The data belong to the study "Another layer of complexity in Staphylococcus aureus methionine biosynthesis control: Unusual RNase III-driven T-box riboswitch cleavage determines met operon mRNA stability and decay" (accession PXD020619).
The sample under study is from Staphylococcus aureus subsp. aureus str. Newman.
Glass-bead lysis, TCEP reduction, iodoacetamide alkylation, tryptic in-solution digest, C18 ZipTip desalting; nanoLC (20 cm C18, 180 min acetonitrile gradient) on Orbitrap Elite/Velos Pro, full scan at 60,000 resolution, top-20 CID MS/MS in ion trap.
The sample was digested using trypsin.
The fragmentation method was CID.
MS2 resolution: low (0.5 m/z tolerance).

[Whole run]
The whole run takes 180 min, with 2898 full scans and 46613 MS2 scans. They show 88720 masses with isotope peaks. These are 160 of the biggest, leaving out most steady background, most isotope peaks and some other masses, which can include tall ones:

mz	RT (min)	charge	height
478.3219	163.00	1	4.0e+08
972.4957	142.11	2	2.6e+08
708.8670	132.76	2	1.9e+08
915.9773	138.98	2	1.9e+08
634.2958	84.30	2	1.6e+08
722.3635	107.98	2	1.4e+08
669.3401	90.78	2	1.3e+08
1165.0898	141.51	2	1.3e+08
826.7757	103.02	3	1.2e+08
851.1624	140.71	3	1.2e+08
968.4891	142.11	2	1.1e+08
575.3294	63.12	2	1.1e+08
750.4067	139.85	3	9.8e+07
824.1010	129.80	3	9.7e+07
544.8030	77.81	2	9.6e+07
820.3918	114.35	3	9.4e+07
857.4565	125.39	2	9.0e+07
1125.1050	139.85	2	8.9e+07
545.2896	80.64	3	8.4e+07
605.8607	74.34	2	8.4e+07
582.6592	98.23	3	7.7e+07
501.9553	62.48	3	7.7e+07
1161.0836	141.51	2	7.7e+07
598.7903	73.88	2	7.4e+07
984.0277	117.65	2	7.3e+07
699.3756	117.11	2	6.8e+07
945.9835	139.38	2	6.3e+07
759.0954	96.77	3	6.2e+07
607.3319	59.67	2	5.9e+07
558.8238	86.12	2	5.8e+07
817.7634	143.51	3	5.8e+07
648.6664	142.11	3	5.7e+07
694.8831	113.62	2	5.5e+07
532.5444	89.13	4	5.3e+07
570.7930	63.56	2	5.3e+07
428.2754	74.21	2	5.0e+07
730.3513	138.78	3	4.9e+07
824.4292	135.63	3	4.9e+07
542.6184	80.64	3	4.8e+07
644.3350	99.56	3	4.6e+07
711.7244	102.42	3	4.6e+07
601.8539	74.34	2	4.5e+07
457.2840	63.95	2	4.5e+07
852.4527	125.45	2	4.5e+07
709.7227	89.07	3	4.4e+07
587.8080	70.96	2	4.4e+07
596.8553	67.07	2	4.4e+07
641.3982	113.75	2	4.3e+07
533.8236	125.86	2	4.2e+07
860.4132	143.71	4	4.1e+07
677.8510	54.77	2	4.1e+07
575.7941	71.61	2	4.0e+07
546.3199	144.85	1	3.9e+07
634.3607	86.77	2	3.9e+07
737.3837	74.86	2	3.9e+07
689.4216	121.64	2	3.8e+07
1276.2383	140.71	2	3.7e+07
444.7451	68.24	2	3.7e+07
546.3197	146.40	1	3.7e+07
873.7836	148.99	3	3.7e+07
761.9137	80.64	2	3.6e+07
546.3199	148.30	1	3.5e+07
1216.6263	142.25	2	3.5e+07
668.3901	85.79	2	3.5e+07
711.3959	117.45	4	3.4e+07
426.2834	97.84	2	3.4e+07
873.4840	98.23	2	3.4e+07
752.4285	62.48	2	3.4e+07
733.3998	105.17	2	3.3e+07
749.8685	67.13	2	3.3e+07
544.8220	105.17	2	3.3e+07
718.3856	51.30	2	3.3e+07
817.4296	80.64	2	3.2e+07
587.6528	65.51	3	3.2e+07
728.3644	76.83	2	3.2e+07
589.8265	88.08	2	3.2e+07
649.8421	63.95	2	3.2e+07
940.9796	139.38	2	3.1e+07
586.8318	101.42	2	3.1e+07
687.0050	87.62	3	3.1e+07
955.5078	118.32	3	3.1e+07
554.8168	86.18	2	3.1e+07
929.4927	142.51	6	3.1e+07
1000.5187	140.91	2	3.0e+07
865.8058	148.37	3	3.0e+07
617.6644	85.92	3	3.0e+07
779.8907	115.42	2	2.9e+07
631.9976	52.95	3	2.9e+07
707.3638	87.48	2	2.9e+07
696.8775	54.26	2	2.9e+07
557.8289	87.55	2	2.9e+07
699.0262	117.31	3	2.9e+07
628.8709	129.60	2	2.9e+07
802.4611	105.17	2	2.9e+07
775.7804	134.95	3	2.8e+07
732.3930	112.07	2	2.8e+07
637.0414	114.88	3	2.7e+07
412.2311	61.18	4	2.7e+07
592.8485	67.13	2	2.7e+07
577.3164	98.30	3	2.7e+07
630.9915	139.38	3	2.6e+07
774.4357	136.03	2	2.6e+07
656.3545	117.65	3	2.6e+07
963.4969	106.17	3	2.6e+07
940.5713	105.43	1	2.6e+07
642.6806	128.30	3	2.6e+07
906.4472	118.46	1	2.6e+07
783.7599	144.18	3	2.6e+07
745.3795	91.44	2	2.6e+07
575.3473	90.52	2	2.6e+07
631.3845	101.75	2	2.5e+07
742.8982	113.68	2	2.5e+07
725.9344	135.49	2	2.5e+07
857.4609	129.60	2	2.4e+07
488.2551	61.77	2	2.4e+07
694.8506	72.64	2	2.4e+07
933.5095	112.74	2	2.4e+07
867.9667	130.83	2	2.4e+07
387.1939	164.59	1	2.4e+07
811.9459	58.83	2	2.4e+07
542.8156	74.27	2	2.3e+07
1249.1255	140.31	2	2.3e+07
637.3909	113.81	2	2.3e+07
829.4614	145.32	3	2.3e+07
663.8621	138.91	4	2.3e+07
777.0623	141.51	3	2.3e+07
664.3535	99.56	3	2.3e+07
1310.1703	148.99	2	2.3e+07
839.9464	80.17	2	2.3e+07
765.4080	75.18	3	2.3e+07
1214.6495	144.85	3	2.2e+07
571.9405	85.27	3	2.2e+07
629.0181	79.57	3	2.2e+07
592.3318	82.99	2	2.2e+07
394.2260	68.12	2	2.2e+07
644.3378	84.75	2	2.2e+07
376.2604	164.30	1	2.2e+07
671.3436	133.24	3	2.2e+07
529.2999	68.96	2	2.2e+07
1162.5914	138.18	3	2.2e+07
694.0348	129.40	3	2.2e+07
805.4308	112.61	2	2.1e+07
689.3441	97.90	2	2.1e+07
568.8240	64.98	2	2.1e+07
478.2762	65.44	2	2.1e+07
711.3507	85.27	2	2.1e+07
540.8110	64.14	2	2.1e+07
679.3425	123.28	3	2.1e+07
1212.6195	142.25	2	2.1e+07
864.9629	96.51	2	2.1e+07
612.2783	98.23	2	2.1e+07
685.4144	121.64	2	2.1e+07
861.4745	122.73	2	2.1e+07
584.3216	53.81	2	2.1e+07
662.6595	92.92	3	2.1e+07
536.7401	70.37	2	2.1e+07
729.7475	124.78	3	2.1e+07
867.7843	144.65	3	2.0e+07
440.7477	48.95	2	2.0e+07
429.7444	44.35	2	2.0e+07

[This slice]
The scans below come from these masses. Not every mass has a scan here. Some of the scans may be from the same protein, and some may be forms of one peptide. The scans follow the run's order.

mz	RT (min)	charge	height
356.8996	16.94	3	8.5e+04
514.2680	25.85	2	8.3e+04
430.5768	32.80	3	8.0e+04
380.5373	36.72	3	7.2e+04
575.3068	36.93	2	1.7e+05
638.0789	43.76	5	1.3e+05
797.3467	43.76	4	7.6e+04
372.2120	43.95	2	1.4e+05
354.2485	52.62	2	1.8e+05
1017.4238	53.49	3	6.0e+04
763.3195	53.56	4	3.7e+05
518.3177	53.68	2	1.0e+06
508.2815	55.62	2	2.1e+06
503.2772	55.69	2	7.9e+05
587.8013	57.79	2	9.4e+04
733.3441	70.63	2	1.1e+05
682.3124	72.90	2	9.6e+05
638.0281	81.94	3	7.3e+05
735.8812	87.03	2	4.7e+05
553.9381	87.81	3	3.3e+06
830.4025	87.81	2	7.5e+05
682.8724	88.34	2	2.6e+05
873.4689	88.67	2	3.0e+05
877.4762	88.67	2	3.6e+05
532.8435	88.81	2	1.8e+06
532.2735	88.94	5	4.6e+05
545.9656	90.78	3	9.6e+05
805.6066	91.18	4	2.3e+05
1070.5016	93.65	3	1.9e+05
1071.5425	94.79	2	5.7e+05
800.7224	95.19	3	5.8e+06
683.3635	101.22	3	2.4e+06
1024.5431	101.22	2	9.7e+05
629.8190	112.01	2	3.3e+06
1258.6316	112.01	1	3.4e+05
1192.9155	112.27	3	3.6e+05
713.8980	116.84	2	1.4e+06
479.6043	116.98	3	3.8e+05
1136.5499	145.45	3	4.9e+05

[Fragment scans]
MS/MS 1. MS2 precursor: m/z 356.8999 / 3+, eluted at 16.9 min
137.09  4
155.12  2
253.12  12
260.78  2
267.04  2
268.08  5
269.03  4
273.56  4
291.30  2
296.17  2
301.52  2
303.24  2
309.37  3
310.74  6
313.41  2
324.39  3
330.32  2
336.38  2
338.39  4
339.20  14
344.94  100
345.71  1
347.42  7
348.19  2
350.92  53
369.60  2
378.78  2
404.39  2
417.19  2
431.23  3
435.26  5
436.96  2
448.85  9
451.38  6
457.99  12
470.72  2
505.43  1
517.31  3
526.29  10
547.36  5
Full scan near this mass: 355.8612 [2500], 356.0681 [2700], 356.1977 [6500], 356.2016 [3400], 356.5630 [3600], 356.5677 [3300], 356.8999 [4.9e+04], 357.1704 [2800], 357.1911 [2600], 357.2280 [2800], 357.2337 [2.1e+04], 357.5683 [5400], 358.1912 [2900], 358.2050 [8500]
Call: QAIK[+8.0142]DTIK[+8.0142]K[+8.0142], probability 99%
From: Cell division protein FtsA (ftsA, P63764)
Peak identities: 253.12: y4(2+) or y6(3+) | 296.17: b3-NH3 | 310.74: y5(2+) | 350.92: prec-H2O(3+) | 378.78: y6(2+) | 404.39: y3 | 435.26: y7(2+) | 448.85: b8-H2O(2+) | 457.99: b8(2+)

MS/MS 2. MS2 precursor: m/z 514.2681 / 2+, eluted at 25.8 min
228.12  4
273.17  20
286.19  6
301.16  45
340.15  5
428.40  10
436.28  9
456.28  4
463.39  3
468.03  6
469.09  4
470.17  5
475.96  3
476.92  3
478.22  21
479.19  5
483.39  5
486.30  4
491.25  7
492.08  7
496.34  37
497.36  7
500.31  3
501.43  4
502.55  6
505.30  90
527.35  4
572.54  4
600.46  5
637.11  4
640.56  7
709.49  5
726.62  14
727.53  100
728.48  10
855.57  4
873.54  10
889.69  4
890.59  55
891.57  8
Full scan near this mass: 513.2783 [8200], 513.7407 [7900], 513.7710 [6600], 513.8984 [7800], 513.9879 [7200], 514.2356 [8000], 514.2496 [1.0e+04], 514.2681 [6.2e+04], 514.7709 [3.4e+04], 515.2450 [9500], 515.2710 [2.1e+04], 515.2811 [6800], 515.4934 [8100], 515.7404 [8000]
Call: HYSIVSGEK[+8.0142], probability 99%
From: nitric oxide dioxygenase (NWMN_0175, A0A0H3K6G1)
Peak identities: 273.17: a2 | 301.16: b2 | 428.40: y4 | 483.39: b4-H2O | 501.43: b4 | 505.30: prec-H2O(2+) | 527.35: y5 | 600.46: b5 | 640.56: y6 | 709.49: y7-H2O | 727.53: y7 | 728.48: y7 isotope | 855.57: b8-H2O | 873.54: b8 | 890.59: y8 | 891.57: y8 isotope

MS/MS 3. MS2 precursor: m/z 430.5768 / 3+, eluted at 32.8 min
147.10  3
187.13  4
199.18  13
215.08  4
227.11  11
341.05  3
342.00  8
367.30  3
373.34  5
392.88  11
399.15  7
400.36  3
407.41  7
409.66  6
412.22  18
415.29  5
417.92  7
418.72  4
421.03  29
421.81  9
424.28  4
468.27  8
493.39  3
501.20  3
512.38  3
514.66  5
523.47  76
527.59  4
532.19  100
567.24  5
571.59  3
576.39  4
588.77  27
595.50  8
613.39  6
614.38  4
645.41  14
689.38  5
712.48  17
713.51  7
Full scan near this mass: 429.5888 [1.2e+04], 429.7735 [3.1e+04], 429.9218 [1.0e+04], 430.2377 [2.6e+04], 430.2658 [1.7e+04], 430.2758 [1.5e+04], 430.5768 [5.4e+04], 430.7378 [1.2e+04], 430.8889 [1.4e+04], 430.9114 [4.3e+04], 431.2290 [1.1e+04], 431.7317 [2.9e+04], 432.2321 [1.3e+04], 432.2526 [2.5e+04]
Call: LLQK[+8.0142]EENLER[+10.0083], probability 30%; or another sequence or form, probability 70%
From: Ribonuclease Y (rny, A6QGI5), if the peptide is right
Peak identities: 199.18: a2 | 227.11: b2 | 392.88: y9(3+) | 468.27: y7(2+) | 523.47: y8-H2O(2+) | 532.19: y8(2+) | 588.77: y9(2+)

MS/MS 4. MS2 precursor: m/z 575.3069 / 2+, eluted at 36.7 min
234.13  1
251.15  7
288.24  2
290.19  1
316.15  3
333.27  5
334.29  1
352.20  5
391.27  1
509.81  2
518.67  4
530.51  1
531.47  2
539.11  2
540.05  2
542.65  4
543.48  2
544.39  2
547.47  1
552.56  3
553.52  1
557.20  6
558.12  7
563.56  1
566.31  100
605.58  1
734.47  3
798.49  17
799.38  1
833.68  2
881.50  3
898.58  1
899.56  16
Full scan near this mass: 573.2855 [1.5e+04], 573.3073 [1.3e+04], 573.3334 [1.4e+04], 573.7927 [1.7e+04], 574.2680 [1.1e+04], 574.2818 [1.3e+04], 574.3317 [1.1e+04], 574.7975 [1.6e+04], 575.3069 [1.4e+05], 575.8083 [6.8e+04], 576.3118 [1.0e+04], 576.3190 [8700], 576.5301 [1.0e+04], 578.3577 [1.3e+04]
Call: IHTPSQMGIR[+10.0083], probability 70%; or another sequence or form, probability 30%
From: Cell division protein FtsA (ftsA, P63764), if the peptide is right
Peak identities: 251.15: b2 | 352.20: b3 | 518.67: y9(2+) | 566.31: prec-H2O(2+) | 798.49: y7 | 799.38: y7 isotope | 881.50: y8-H2O | 899.56: y8

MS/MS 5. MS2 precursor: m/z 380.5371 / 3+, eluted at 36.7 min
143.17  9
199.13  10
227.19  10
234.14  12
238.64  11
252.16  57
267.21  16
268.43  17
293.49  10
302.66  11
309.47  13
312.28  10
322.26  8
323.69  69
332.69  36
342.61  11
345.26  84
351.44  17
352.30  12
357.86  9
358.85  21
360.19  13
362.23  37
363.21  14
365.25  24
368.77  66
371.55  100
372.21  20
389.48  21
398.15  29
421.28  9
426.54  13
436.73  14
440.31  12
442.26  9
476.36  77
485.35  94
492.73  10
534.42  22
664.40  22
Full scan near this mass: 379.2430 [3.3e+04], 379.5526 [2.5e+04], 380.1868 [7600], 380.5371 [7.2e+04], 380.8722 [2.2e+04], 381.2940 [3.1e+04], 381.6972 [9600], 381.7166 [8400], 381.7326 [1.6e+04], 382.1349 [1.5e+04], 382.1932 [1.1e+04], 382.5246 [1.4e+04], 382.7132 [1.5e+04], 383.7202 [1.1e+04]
Call: IHTPSQMGIR, probability 98%
From: Cell division protein FtsA (ftsA, P63764)
Peak identities: 302.66: y5(2+) | 323.69: b6-H2O(2+) | 332.69: b6(2+) | 345.26: y3 | 398.15: b7(2+) | 476.36: y4 | 664.40: b6

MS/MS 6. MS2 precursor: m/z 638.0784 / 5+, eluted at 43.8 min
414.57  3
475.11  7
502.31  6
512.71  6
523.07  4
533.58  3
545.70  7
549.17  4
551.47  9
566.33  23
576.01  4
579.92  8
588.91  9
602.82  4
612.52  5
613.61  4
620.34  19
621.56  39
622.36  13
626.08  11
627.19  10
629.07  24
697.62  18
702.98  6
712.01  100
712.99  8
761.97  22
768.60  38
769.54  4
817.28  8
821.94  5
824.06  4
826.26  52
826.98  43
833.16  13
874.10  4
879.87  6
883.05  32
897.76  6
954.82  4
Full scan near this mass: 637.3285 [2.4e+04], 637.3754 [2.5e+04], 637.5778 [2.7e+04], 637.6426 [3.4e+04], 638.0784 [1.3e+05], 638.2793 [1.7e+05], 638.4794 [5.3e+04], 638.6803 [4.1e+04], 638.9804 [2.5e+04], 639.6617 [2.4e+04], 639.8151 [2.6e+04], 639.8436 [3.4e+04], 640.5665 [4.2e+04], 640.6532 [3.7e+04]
Call: K[+8.0142]DTHENEVESTDEEIYQSEDNHQEHK[+8.0142], probability 90%
From: Cell division protein FtsA (ftsA, P63764)
Peak identities: 549.17: y4 | 551.47: b14(3+) | 566.33: y9(2+) | 697.62: b12(2+) | 712.01: y11(2+) | 761.97: b13(2+) | 768.60: y12(2+) | 817.28: b14-H2O(2+) | 826.26: b14(2+) | 833.16: y13(2+) | 883.05: b15(2+) | 954.82: y15(2+)

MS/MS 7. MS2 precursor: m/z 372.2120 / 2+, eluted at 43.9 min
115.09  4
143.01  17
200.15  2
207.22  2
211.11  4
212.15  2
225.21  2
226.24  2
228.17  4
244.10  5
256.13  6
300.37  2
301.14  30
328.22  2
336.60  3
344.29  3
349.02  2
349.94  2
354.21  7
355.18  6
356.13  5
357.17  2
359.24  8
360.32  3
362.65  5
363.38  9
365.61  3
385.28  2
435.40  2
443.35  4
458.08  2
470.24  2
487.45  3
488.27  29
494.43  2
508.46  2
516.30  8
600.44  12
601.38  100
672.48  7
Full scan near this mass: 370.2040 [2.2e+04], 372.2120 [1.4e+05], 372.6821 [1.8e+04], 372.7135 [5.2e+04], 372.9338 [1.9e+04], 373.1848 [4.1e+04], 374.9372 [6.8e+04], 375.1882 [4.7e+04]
Call: AAIEFGK[+8.0142], probability 99%
From: Uncharacterized protein (NWMN_0632, A0A0H3K7D8)
Peak identities: 115.09: a2 | 143.01: b2 | 228.17: a3 | 256.13: b3 | 301.14: y5(2+) | 359.24: y3 | 363.38: prec-H2O(2+) | 385.28: b4 | 470.24: y4-H2O | 488.27: y4 | 601.38: y5 | 672.48: y6

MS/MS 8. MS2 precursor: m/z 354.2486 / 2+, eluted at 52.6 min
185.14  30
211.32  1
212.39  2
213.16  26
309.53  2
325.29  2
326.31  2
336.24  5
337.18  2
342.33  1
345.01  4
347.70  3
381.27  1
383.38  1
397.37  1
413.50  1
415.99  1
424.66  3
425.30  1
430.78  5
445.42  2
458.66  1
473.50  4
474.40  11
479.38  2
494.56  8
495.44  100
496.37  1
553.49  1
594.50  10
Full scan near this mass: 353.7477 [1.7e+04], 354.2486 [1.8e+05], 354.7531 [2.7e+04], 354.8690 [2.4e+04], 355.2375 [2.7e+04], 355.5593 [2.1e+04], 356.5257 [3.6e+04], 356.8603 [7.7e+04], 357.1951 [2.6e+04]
Call: IVGLIGK[+8.0142], probability 95%
From: ABC transporter ATP-binding protein (NWMN_1867, A0A0H3K9G3)
Peak identities: 185.14: a2 | 212.39: y2 | 213.16: b2 | 325.29: y3 | 479.38: b5-NH3 | 495.44: y5 | 594.50: y6

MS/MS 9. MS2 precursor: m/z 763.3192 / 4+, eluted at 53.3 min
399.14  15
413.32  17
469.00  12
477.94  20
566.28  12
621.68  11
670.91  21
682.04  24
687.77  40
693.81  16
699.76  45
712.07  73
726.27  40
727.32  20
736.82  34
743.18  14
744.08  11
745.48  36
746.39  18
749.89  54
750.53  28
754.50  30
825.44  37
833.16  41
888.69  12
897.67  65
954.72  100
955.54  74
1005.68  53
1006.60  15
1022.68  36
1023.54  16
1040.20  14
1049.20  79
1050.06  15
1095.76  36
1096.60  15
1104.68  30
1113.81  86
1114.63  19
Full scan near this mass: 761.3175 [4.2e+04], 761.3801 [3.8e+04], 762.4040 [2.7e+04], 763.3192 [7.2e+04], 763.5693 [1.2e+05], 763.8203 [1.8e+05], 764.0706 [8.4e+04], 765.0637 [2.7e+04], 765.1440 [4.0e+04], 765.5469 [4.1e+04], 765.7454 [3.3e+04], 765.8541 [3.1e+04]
Compared with scan 6, this peptide measures about 136.11 Da lighter. The peaks in common include scan 6's y9(2+), y11(2+) and y13(2+). Shifted by that mass, divided by the ion's charge: scan 6's b13(2+) to 693.81 (b12(2+) here).
Call: DTHENEVESTDEEIYQSEDNHQEHK[+8.0142], probability 90%
From: Cell division protein FtsA (ftsA, P63764)
Peak identities: 413.32: b7(2+) | 477.94: b8(2+) | 566.28: y9(2+) | 670.91: y16(3+) | 693.81: b12(2+) | 699.76: y17(3+) | 712.07: y11(2+) | 726.27: b6 | 727.32: b6 isotope | 825.44: b7 | 833.16: y13(2+) | 888.69: y14-H2O(2+) | 897.67: y14(2+) | 1005.68: y16(2+) | 1040.20: y17-H2O(2+) | 1049.20: y17(2+) | 1104.68: y18-H2O(2+) | 1113.81: y18(2+)

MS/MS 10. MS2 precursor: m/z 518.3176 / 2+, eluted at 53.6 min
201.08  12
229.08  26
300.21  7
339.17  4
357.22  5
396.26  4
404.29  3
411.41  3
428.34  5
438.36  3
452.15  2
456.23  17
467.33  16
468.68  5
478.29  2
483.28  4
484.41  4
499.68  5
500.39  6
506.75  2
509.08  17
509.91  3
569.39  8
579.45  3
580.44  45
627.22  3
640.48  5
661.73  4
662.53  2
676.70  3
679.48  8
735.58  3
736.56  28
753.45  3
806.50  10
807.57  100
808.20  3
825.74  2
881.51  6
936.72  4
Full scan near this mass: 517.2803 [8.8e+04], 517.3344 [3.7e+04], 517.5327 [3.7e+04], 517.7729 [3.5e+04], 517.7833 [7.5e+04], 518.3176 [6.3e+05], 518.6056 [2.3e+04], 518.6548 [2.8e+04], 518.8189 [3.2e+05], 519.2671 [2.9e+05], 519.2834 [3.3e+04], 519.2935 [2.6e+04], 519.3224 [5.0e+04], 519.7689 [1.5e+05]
Call: VEAGVIAIQK[+8.0142], probability 99%
From: Cell division protein FtsA (ftsA, P63764)
Peak identities: 201.08: a2 | 229.08: b2 | 300.21: b3 | 339.17: b4-H2O | 357.22: b4 | 396.26: y3 | 404.29: y8(2+) | 428.34: a5 | 438.36: b5-H2O | 456.23: b5 | 467.33: y4 | 509.08: prec-H2O(2+) | 569.39: b6 | 580.44: y5 | 640.48: b7 | 679.48: y6 | 735.58: b8-H2O | 736.56: y7 | 753.45: b8 | 807.57: y8 | 881.51: b9 | 936.72: y9

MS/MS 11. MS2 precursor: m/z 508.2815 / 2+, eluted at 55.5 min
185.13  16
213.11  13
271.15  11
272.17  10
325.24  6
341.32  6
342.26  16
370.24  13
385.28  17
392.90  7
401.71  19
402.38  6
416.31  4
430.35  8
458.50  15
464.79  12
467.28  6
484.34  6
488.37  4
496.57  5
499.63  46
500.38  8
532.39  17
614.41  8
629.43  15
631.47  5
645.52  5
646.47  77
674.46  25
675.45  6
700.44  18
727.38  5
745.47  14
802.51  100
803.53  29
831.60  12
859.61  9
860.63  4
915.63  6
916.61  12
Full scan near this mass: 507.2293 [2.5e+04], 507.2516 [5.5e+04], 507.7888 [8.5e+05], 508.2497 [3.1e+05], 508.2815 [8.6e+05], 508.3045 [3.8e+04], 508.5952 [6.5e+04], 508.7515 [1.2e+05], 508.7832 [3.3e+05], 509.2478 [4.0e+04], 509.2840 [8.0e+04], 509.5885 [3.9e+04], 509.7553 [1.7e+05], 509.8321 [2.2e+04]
Call: VGNVNFISR[+10.0083], probability 99%
From: Beta sliding clamp (dnaN, P0A024)
Peak identities: 185.13: y1 | 271.15: b3 | 272.17: y2 | 342.26: a4 | 370.24: b4 | 385.28: y3 | 430.35: y7(2+) | 467.28: b5-NH3 | 484.34: b5 | 499.63: prec-H2O(2+) | 532.39: y4 | 614.41: b6-NH3 | 629.43: y5-NH3 | 631.47: b6 | 646.47: y5 | 745.47: y6 | 831.60: b8 | 859.61: y7 | 860.63: y7 isotope | 916.61: y8

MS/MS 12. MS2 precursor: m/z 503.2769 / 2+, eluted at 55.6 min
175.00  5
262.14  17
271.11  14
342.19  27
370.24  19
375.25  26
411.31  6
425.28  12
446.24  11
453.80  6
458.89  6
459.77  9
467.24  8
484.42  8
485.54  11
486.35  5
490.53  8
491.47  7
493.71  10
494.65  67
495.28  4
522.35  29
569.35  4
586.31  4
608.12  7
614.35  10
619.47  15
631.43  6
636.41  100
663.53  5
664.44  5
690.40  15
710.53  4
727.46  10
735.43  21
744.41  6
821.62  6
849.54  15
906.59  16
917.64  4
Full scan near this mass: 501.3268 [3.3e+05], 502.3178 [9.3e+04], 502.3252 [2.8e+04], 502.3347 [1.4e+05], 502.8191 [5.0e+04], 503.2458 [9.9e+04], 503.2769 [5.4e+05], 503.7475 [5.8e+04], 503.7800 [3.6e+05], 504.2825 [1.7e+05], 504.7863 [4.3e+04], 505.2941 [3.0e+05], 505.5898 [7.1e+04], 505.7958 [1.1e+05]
Against scan 11, the neutral mass is about 10.01 Da lighter. Shared peaks include that scan's b3, b4, b5 and b6. Shifted by that mass: scan 11's y2 to 262.14, y3 to 375.25, y4 to 522.35, y5 to 636.41, y6 to 735.43.
Call: VGNVNFISR, probability 99%
From: Beta sliding clamp (dnaN, P0A024)
Peak identities: 262.14: y2 | 271.11: b3 | 370.24: b4 | 375.25: y3 | 425.28: y7(2+) | 453.80: y8(2+) | 467.24: b5-NH3 | 484.42: b5 | 494.65: prec-H2O(2+) | 522.35: y4 | 614.35: b6-NH3 | 631.43: b6 | 636.41: y5 | 727.46: b7-NH3 | 735.43: y6 | 744.41: b7 | 849.54: y7 | 906.59: y8

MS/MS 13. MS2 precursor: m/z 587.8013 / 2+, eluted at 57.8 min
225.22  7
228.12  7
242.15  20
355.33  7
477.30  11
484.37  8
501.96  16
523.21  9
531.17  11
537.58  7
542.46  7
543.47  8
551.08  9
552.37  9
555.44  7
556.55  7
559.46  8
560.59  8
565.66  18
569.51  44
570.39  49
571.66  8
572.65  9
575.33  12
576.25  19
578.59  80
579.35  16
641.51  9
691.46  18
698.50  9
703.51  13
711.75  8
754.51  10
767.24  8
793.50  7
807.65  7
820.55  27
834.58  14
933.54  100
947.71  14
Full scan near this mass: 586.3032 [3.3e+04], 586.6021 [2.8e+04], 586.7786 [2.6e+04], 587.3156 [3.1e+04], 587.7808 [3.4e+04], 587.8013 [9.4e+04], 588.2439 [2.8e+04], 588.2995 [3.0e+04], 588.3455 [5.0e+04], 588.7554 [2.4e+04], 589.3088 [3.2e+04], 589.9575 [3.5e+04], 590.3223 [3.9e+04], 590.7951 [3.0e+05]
Call: LQLEDVSENK, probability 99%
From: Beta sliding clamp (dnaN, P0A024)
Peak identities: 225.22: b2-NH3 | 242.15: b2 | 355.33: b3 | 477.30: y4 | 484.37: b4 | 559.46: y5-NH3 | 576.25: y5 | 578.59: prec-H2O(2+) | 691.46: y6 | 698.50: b6 | 820.55: y7 | 933.54: y8

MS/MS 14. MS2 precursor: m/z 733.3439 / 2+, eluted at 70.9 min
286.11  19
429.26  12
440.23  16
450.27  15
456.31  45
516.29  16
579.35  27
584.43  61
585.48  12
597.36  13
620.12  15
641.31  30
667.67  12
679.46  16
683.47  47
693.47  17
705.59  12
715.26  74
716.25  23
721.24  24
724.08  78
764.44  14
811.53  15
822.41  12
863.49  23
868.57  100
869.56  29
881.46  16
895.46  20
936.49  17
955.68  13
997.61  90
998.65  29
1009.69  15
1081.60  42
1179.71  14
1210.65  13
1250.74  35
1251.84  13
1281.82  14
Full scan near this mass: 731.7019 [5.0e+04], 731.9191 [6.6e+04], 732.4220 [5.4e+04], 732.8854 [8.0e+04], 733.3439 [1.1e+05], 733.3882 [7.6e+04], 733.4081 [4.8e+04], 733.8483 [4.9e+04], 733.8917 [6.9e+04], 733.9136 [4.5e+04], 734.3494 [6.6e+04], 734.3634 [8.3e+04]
Call: LAAEGEDTYSFPR[+10.0083], probability 99%
From: tRNA N6-adenosine threonylcarbamoyltransferase (tsaD, A6QIP6)
Peak identities: 429.26: y3 | 516.29: y4 | 641.31: y11(2+) | 679.46: y5 | 724.08: prec-H2O(2+) | 895.46: y7 | 1081.60: y9 | 1210.65: y10 | 1281.82: y11 or b12

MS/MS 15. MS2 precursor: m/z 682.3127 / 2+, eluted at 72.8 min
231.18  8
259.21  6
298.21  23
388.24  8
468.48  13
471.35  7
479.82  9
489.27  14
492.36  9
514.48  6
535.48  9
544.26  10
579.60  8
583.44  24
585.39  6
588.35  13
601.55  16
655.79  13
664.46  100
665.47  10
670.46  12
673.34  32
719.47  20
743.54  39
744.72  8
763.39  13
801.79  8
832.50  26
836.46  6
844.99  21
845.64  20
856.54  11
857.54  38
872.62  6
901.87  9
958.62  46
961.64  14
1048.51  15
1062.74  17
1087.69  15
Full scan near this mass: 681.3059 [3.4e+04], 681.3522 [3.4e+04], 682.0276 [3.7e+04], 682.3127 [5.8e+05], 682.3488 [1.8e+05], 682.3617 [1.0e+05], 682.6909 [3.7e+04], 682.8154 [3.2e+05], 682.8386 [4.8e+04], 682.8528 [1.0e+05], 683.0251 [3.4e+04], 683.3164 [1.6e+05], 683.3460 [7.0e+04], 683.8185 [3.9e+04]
Call: EFETNC[+57.0215]DGILR[+10.0083], probability 99%
From: Uncharacterized protein (NWMN_0632, A0A0H3K7D8)
Peak identities: 259.21: b2-H2O | 298.21: y2 | 388.24: b3-H2O | 468.48: y4 | 479.82: y8(2+) | 489.27: b4-H2O | 535.48: y9-H2O(2+) | 583.44: y5 | 673.34: prec-H2O(2+) | 743.54: y6 | 744.72: y6 isotope | 763.39: b6-H2O | 857.54: y7 | 958.62: y8 | 1048.51: b9-H2O | 1087.69: y9

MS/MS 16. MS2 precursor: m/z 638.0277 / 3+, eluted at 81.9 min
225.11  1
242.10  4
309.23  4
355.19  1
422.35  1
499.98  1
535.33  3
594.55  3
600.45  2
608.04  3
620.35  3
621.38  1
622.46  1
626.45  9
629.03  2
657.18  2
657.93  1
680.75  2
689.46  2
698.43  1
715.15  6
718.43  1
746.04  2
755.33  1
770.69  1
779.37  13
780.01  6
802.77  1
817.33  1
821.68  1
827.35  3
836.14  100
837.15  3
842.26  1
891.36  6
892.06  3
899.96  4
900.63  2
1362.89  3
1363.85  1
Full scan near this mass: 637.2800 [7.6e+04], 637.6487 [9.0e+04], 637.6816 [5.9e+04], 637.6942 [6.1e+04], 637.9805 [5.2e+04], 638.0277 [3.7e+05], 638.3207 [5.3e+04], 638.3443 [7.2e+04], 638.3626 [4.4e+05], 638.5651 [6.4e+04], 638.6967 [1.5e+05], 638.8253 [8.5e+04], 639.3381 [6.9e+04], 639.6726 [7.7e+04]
Call: LQLEDVSENK[+8.0142]NVIIPGK[+8.0142], probability 99%
From: Beta sliding clamp (dnaN, P0A024)
Peak identities: 242.10: b2 | 309.23: y3 | 535.33: y5 | 600.45: y16(3+) | 608.04: y11(2+) | 657.18: y12(2+) | 689.46: b12(2+) | 715.15: y13(2+) | 779.37: y14(2+) | 836.14: y15(2+) | 899.96: y16(2+)

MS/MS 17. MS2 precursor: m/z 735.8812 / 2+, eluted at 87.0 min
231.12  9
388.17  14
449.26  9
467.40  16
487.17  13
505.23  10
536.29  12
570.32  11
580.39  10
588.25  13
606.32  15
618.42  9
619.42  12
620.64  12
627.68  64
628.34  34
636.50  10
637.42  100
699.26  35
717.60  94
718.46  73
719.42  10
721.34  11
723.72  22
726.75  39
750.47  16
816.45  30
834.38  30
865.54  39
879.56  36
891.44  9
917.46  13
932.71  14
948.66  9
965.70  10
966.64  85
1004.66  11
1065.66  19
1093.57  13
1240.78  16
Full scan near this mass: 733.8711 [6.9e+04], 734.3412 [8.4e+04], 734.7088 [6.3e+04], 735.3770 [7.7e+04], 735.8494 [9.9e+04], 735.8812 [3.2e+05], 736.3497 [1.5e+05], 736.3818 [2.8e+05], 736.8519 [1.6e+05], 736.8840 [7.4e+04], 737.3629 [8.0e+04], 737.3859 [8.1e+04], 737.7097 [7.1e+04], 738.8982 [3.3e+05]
Call: EFEVTEVGINTPK[+8.0142], probability 99%
From: Elongation factor 4 (lepA, A6QHC7)
Peak identities: 388.17: b3-H2O | 449.26: y4-H2O | 467.40: y4 | 487.17: b4-H2O | 505.23: b4 | 580.39: y5 | 588.25: b5-H2O | 606.32: b5 | 619.42: y6-H2O | 637.42: y6 | 726.75: prec-H2O(2+) | 816.45: b7-H2O | 834.38: b7 | 865.54: y8 | 891.44: b8 | 948.66: y9-H2O | 966.64: y9 | 1004.66: b9 | 1065.66: y10

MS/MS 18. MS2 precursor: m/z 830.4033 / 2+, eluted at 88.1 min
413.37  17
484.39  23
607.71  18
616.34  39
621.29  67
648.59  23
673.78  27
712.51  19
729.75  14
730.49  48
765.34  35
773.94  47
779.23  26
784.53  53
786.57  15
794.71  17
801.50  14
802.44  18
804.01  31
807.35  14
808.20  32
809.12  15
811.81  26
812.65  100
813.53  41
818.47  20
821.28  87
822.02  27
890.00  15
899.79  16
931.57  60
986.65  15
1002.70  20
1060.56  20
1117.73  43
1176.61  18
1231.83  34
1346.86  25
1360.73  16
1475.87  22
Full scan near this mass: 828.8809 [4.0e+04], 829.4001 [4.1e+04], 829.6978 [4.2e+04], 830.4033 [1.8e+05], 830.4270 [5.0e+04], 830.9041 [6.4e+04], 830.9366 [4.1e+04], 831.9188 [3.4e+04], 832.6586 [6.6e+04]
Call: LSIDNGEFYHAIDR[+10.0083], probability 99%
From: Beta sliding clamp (dnaN, P0A024)
Peak identities: 413.37: y3 | 484.39: y4 | 616.34: y10(2+) | 621.29: y5 | 673.78: y11(2+) | 712.51: b7-NH3 | 730.49: y12(2+) | 773.94: y13(2+) | 784.53: y6 | 821.28: prec-H2O(2+) | 931.57: y7 | 1060.56: y8 | 1117.73: y9 | 1176.61: b10 | 1231.83: y10 | 1346.86: y11 | 1360.73: b12 | 1475.87: b13

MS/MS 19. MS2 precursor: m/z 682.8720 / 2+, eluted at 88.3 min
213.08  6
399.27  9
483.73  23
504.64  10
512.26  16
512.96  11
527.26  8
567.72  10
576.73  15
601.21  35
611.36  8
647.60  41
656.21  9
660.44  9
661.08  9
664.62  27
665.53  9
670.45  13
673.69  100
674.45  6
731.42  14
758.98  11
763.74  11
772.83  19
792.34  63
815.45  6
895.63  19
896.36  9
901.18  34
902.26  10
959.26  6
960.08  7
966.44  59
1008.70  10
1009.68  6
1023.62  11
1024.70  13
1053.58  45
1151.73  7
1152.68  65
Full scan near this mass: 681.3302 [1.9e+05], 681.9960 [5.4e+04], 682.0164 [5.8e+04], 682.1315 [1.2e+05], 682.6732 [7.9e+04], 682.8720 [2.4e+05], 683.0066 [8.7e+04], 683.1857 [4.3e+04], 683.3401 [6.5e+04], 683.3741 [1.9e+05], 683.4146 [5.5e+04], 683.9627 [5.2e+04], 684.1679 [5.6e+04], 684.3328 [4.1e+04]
Call: VIVSPEEIDDLK[+8.0142], probability 60%; or another sequence or form, probability 40%
From: Ribonuclease Y (rny, A6QGI5), if the peptide is right
Peak identities: 213.08: b2 | 399.27: b4 | 483.73: y8(2+) | 527.26: y9(2+) | 576.73: y10(2+) | 611.36: y5 | 673.69: prec-H2O(2+) | 966.44: y8 | 1053.58: y9 | 1152.68: y10

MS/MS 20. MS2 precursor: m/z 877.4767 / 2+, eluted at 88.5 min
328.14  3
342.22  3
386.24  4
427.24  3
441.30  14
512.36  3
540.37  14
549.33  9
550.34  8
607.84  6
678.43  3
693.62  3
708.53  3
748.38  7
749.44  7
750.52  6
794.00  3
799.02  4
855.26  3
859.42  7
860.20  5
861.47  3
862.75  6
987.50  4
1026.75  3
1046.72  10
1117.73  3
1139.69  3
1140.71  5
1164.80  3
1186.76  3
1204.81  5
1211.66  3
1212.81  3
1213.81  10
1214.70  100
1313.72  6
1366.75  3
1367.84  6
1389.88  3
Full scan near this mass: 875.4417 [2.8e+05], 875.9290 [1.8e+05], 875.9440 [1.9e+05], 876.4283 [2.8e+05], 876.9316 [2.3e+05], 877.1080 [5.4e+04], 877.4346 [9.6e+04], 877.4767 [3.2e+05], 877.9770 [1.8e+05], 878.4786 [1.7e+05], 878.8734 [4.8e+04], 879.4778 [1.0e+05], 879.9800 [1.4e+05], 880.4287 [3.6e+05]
Call: IVEVVPAPDGDPEAPLK[+8.0142], probability 90%
From: Elongation factor 4 (lepA, A6QHC7)
Peak identities: 342.22: b3 | 441.30: b4 | 512.36: a5 | 540.37: b5 | 607.84: y12(2+) | 708.53: b7 | 1046.72: y10 | 1117.73: y11 | 1214.70: y12 | 1313.72: y13

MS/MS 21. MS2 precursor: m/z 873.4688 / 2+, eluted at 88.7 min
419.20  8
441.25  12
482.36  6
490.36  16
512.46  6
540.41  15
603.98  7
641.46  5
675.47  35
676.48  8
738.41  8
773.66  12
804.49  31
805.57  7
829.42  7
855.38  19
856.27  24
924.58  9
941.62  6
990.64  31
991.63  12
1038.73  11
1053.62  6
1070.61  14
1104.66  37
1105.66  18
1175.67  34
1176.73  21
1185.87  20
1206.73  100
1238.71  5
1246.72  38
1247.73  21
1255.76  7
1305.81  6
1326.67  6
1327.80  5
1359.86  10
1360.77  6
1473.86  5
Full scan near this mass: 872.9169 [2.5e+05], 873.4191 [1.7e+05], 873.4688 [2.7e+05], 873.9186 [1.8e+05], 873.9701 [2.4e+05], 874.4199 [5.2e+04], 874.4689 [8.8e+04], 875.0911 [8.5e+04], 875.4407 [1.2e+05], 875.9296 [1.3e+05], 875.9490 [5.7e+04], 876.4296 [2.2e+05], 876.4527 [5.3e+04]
Compared with scan 20, this peptide measures about 8.02 Da lighter. Shared peaks include scan 20's b4 and b5. Shifted by that mass, divided by the ion's charge: scan 20's y10 to 1038.73, y12 to 1206.73, y12(2+) to 603.98, y13 to 1305.81.
Call: IVEVVPAPDGDPEAPLK, probability 90%
From: Elongation factor 4 (lepA, A6QHC7)
Peak identities: 441.25: b4 | 512.46: a5 | 540.41: b5 | 603.98: y12(2+) | 924.58: y9-NH3 | 941.62: y9 | 1038.73: y10 | 1206.73: y12 | 1305.81: y13

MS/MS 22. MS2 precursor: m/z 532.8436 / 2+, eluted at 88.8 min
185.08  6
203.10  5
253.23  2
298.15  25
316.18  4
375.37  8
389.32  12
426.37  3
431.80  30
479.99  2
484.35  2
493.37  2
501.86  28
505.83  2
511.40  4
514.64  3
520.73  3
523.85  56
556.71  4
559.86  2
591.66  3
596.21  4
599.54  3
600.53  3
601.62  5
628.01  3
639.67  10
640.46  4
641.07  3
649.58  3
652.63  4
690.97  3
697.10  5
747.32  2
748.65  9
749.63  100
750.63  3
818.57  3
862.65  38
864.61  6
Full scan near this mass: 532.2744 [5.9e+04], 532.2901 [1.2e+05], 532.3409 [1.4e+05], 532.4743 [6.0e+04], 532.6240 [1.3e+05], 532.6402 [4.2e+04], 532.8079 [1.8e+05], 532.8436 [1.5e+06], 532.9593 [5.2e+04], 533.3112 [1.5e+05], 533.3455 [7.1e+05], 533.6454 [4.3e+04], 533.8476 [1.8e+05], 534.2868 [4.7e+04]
Call: TTLPILTGIK[+8.0142], probability 75%; or another sequence or form, probability 25%
From: Beta sliding clamp (dnaN, P0A024), if the peptide is right
Peak identities: 185.08: b2-H2O | 203.10: b2 | 298.15: b3-H2O | 316.18: b3 | 375.37: y7(2+) | 426.37: y4 | 431.80: y8(2+) | 523.85: prec-H2O(2+) | 639.67: b6 | 652.63: y6 | 749.63: y7 | 750.63: y7 isotope | 862.65: y8

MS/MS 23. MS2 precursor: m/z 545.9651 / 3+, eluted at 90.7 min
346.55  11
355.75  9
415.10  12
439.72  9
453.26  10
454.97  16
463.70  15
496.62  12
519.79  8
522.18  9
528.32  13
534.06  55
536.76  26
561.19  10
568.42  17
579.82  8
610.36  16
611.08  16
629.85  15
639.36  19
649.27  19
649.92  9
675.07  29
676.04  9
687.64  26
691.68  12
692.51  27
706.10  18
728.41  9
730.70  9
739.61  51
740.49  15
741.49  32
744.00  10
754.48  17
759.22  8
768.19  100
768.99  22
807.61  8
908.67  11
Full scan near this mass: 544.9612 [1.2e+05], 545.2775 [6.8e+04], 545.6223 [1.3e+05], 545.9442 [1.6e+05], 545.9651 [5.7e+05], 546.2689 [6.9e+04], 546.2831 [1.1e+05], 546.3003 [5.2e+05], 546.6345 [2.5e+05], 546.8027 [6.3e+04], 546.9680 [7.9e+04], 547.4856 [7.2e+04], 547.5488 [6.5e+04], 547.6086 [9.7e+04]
Call: HIFNSETDPITLIK[+8.0142], probability 35%; or another sequence or form, probability 65%
From: Uncharacterized protein (NWMN_0632, A0A0H3K7D8), if the peptide is right
Peak identities: 415.10: b7(2+) | 454.97: y8(2+) | 519.79: y9(2+) | 692.51: y6 | 728.41: b6 | 741.49: b13(2+) | 807.61: y7 | 908.67: y8

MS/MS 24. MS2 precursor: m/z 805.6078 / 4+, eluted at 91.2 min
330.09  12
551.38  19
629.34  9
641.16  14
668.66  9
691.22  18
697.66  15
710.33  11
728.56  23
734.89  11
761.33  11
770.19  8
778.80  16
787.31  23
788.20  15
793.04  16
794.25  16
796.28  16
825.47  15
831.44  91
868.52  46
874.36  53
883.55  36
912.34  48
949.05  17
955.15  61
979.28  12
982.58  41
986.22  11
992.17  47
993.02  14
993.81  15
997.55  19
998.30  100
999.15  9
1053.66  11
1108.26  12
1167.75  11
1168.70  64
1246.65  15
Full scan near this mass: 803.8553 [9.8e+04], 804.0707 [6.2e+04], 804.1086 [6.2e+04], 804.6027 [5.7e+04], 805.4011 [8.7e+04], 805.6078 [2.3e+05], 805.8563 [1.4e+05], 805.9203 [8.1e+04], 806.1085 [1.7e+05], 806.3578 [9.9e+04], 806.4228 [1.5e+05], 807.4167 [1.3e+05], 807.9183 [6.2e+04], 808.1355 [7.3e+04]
Call: NLEELEPNNYLDHVNDDEETNHTEAEK[+8.0142], probability 85%; or another sequence or form, probability 15%
From: Lysostaphin resistance protein A (lyrA, A0A0H3KA40)
Peak identities: 668.66: y17(3+) | 710.33: b6-H2O | 728.56: b6 | 761.33: y19(3+) or y13-H2O(2+) | 770.19: y13(2+) | 825.47: b7 | 831.44: y21(3+) | 874.36: y22(3+) | 912.34: y23(3+) | 955.15: y24(3+) or b16(2+) | 998.30: y25(3+) | 1053.66: b9 | 1246.65: y21(2+)

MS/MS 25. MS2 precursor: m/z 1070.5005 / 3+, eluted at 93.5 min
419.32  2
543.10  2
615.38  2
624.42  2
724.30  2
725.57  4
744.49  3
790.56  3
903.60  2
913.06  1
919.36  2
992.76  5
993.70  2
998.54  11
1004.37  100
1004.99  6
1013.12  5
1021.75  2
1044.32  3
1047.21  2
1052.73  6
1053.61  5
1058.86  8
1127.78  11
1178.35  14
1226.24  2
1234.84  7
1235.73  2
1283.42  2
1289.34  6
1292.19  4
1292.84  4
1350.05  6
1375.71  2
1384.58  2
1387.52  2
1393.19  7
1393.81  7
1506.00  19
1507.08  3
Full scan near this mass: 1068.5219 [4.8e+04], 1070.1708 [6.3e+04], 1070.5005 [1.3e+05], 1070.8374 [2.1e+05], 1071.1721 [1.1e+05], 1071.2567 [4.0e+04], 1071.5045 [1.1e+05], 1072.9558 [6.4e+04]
Call: QAPQSDDLTNDSNEDEIEQSLK[+8.0142]EPVTYK[+8.0142], probability 99%
From: Lysostaphin resistance protein A (lyrA, A0A0H3KA40)
Peak identities: 615.38: y5 | 744.49: y6 | 790.56: y13(2+) | 903.60: y15-H2O(2+) | 998.54: y26-H2O(3+) or y26-NH3(3+) | 1004.37: y26(3+) | 1013.12: y17(2+) | 1127.78: y19(2+) | 1178.35: y20(2+) | 1234.84: y21(2+) | 1292.19: y22(2+) | 1393.19: y24(2+) | 1506.00: y26(2+)

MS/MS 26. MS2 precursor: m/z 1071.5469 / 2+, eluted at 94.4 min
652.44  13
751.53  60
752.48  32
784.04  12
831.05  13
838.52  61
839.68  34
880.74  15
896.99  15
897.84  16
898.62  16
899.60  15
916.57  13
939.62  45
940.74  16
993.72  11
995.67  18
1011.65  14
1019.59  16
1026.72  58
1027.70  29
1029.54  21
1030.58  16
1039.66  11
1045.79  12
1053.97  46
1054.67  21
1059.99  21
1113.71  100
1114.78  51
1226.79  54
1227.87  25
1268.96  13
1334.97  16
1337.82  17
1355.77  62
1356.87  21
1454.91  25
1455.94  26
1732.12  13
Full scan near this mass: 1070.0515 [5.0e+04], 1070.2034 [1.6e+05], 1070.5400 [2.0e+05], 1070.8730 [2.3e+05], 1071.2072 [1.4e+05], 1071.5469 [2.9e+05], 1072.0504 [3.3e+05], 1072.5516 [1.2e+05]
Call: LSTGDDVVELSSTSPEIGTVK[+8.0142], probability 90%
From: Beta sliding clamp (dnaN, P0A024)
Peak identities: 751.53: y7 | 752.48: y7 isotope | 838.52: y8 | 839.68: y8 isotope | 898.62: b9-H2O | 916.57: b9 | 939.62: y9 | 940.74: y9 isotope | 1011.65: b10-H2O | 1026.72: y10 | 1027.70: y10 isotope | 1029.54: b10 | 1030.58: b10 isotope | 1113.71: y11 | 1114.78: y11 isotope | 1226.79: y12 | 1227.87: y12 isotope | 1337.82: y13-H2O | 1355.77: y13 | 1356.87: y13 isotope | 1454.91: y14 | 1455.94: y14 isotope

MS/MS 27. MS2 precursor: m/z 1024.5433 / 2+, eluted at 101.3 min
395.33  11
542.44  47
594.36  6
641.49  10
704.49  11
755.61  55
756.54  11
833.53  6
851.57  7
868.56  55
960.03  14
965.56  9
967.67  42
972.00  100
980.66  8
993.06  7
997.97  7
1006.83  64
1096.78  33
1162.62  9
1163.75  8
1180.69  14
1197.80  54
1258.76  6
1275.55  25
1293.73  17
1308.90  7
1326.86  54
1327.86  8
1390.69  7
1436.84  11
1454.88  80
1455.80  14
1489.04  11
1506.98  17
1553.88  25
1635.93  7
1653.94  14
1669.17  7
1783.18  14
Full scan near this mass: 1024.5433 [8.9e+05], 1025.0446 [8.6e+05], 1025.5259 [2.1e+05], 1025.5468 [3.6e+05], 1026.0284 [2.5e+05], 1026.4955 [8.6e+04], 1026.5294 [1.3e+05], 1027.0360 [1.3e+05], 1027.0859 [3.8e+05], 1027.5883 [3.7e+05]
Call: EK[+8.0142]NDVQETEVINVFPIR[+10.0083], probability 99%
From: Cell division protein FtsA (ftsA, P63764)
Peak identities: 395.33: y3 | 542.44: y4 | 594.36: b5 | 641.49: y5 | 704.49: b6-H2O | 755.61: y6 | 756.54: y6 isotope | 833.53: b7-H2O | 868.56: y7 | 960.03: y16(2+) | 967.67: y8 | 1096.78: y9 | 1162.62: b10-H2O | 1180.69: b10 | 1197.80: y10 | 1293.73: b11 | 1308.90: y11-H2O | 1326.86: y11 | 1327.86: y11 isotope | 1390.69: b12-NH3 | 1436.84: y12-H2O | 1454.88: y12 | 1455.80: y12 isotope | 1506.98: b13 | 1553.88: y13 | 1635.93: b14-H2O | 1653.94: b14 | 1669.17: y14 | 1783.18: y15

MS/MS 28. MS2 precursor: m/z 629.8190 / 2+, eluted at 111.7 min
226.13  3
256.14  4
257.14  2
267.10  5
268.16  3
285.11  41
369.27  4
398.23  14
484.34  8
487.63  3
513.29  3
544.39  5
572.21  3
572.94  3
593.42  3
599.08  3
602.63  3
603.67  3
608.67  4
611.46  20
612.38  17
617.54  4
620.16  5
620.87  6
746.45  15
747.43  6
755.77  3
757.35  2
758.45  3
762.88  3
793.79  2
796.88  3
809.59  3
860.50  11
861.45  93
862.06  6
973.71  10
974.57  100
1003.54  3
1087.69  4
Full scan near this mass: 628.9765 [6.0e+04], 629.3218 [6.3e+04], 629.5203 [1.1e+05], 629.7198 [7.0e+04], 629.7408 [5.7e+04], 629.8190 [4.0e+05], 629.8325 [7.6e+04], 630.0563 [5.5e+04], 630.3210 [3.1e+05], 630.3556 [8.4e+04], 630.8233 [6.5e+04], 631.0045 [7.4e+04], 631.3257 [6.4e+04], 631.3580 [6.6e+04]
Call: NGLIDDFDIAR[+10.0083], probability 99%
From: Cell division protein FtsA (ftsA, P63764)
Peak identities: 256.14: y2 | 267.10: b3-H2O | 285.11: b3 | 369.27: y3 | 398.23: b4 | 484.34: y4 | 513.29: b5 | 544.39: y9(2+) | 572.94: y10(2+) | 611.46: b6-NH3 | 620.87: prec-H2O(2+) | 746.45: y6 | 757.35: b7-H2O | 758.45: b7-NH3 | 861.45: y7 | 974.57: y8 | 1003.54: b9 | 1087.69: y9

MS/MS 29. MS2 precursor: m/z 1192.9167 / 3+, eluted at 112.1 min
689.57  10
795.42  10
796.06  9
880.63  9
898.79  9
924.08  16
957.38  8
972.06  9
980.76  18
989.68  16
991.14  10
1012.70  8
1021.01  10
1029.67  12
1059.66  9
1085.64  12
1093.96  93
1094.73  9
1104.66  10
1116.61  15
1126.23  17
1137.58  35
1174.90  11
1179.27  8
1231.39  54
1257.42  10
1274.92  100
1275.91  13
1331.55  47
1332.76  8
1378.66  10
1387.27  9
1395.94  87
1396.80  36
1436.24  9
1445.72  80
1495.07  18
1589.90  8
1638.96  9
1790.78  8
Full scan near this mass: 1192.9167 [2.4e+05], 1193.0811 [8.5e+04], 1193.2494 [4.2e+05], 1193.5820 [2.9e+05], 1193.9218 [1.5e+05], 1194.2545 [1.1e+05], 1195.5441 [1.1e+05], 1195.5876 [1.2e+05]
Call: LSTGDDVVELSSTSPEIGTVKEEVDANDVEGGSLK, probability 90%
From: Beta sliding clamp (dnaN, P0A024)
Peak identities: 689.57: y7 | 924.08: y18(2+) | 980.76: y19(2+) | 989.68: y10 | 1012.70: b10-NH3 | 1029.67: b10 | 1093.96: y21(2+) | 1104.66: y11 | 1116.61: b11 | 1231.39: y24(2+) | 1274.92: y25(2+) | 1331.55: y26(2+) | 1395.94: y27(2+) | 1495.07: y29(2+) | 1589.90: y15

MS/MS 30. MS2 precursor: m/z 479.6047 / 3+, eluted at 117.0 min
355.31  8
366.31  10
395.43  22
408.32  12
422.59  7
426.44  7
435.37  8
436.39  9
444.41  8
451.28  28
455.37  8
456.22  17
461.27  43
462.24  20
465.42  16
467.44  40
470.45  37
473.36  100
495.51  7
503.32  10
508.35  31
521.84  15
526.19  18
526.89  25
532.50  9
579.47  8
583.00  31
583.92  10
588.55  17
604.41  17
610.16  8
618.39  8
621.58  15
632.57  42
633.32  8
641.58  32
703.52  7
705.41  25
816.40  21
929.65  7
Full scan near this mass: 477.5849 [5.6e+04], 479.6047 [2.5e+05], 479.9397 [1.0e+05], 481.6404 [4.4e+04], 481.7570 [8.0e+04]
Call: GDDSVTQLILPIR[+10.0083], probability 70%; or another sequence or form, probability 30%
From: Beta sliding clamp (dnaN, P0A024), if the peptide is right
Peak identities: 395.43: y3 | 456.22: b5-H2O or b9-H2O(2+) | 465.42: b9(2+) | 508.35: y4 | 521.84: b10(2+) | 604.41: y5-NH3 | 621.58: y5 | 633.32: y11(2+) | 703.52: b7 | 816.40: b8 | 929.65: b9

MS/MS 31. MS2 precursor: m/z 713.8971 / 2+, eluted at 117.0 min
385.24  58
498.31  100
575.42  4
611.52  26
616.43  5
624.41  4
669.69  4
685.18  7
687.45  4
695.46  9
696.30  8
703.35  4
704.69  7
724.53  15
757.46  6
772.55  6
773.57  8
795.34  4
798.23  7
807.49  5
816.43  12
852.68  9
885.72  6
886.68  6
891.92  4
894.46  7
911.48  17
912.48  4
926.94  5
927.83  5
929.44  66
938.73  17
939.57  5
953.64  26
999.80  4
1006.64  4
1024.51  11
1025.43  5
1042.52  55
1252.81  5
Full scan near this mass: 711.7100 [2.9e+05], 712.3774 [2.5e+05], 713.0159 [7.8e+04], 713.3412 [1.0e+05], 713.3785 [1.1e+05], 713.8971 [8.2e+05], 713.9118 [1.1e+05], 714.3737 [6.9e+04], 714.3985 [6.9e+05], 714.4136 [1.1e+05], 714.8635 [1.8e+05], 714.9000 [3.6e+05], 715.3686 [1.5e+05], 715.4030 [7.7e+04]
Call: GDDSVTQLILPIR, probability 99%
From: Beta sliding clamp (dnaN, P0A024)
Peak identities: 385.24: y3 | 498.31: y4 | 611.52: y5 | 703.35: b7 | 724.53: y6 | 816.43: b8 | 852.68: y7 | 911.48: b9-H2O | 929.44: b9 | 953.64: y8 | 1024.51: b10-H2O | 1025.43: b10-H2O isotope | 1042.52: b10 | 1252.81: b12

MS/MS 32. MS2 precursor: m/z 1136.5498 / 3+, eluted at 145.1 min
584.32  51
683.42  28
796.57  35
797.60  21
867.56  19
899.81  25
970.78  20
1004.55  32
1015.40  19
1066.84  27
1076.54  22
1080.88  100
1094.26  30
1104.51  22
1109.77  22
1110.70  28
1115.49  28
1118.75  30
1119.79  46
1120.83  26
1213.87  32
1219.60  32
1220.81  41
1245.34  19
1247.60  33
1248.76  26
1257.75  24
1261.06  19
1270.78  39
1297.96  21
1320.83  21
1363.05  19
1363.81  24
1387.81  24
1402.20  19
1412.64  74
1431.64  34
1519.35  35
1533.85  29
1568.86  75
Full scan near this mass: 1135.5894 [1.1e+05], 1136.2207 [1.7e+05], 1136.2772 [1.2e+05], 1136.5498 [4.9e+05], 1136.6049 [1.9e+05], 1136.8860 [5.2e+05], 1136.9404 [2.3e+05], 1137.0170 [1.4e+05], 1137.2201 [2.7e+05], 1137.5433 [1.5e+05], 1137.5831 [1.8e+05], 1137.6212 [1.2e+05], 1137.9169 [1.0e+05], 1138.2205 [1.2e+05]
Call: unknown

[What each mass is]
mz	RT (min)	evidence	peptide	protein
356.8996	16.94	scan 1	QAIK[+8.0142]DTIK[+8.0142]K[+8.0142]	ftsA
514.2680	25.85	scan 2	HYSIVSGEK[+8.0142]	nitric oxide dioxygenase (A0A0H3K6G1)
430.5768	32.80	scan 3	LLQK[+8.0142]EENLER[+10.0083] (only a guess)	rny, if the peptide is right
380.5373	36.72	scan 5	IHTPSQMGIR	ftsA
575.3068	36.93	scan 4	IHTPSQMGIR[+10.0083] (uncertain)	ftsA, if the peptide is right
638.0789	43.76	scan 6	K[+8.0142]DTHENEVESTDEEIYQSEDNHQEHK[+8.0142]	ftsA
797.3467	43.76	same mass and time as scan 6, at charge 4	K[+8.0142]DTHENEVESTDEEIYQSEDNHQEHK[+8.0142]	ftsA
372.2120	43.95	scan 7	AAIEFGK[+8.0142]	Uncharacterized protein (A0A0H3K7D8)
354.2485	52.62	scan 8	IVGLIGK[+8.0142]	ABC transporter ATP-binding protein (A0A0H3K9G3)
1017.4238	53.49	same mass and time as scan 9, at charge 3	DTHENEVESTDEEIYQSEDNHQEHK[+8.0142]	ftsA
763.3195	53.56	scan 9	DTHENEVESTDEEIYQSEDNHQEHK[+8.0142]	ftsA
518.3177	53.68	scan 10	VEAGVIAIQK[+8.0142]	ftsA
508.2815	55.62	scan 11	VGNVNFISR[+10.0083]	dnaN
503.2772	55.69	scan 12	VGNVNFISR	dnaN
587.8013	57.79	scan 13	LQLEDVSENK	dnaN
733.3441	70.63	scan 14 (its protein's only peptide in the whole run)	LAAEGEDTYSFPR[+10.0083]	tsaD (rests on one peptide)
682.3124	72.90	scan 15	EFETNC[+57.0215]DGILR[+10.0083]	Uncharacterized protein (A0A0H3K7D8)
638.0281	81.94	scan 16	LQLEDVSENK[+8.0142]NVIIPGK[+8.0142]	dnaN
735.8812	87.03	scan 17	EFEVTEVGINTPK[+8.0142]	lepA
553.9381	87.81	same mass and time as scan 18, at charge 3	LSIDNGEFYHAIDR[+10.0083]	dnaN
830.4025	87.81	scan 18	LSIDNGEFYHAIDR[+10.0083]	dnaN
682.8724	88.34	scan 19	VIVSPEEIDDLK[+8.0142] (uncertain)	rny, if the peptide is right
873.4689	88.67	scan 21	IVEVVPAPDGDPEAPLK	lepA
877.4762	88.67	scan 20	IVEVVPAPDGDPEAPLK[+8.0142]	lepA
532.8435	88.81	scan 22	TTLPILTGIK[+8.0142] (uncertain)	dnaN, if the peptide is right
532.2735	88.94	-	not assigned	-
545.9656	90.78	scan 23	HIFNSETDPITLIK[+8.0142] (only a guess)	Uncharacterized protein (A0A0H3K7D8), if the peptide is right
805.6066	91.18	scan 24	NLEELEPNNYLDHVNDDEETNHTEAEK[+8.0142]	lyrA
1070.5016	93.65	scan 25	QAPQSDDLTNDSNEDEIEQSLK[+8.0142]EPVTYK[+8.0142]	lyrA
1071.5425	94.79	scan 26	LSTGDDVVELSSTSPEIGTVK[+8.0142]	dnaN
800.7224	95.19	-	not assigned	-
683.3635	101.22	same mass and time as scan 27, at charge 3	EK[+8.0142]NDVQETEVINVFPIR[+10.0083]	ftsA
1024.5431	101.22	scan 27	EK[+8.0142]NDVQETEVINVFPIR[+10.0083]	ftsA
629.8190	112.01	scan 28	NGLIDDFDIAR[+10.0083]	ftsA
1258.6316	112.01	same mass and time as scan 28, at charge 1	NGLIDDFDIAR[+10.0083]	ftsA
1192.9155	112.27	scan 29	LSTGDDVVELSSTSPEIGTVKEEVDANDVEGGSLK	dnaN
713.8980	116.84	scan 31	GDDSVTQLILPIR	dnaN
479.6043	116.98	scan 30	GDDSVTQLILPIR[+10.0083] (uncertain)	dnaN, if the peptide is right
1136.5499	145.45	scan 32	not assigned	-

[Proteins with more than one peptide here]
- Scans 1, 5, 6, 9, 10, 27 and 28: 7 peptides of Cell division protein FtsA (ftsA, P63764). These scans cover residues 43-62, 114-130, 153-162, 346-355 and 418-443 of its 470 residues. Scan 4 may belong here too.
- Scans 7 and 15: 2 peptides of Uncharacterized protein (NWMN_0632, A0A0H3K7D8). These scans cover residues 23-29 and 147-157 of its 205 residues. Scan 23 may belong here too.
- Scans 11, 12, 13, 16, 18, 26, 29 and 31: 7 peptides of Beta sliding clamp (dnaN, P0A024). These scans cover residues 190-206, 235-243, 264-277, 292-326 and 363-375 of its 377 residues. Scans 22 and 30 may belong here too.
- Scans 17, 20 and 21: 2 peptides of Elongation factor 4 (lepA, A6QHC7). These scans cover residues 185-201 and 240-252 of its 607 residues.
- Scans 24 and 25: 2 peptides of Lysostaphin resistance protein A (lyrA, A0A0H3KA40). These scans cover residues 263-289 and 365-392 of its 419 residues.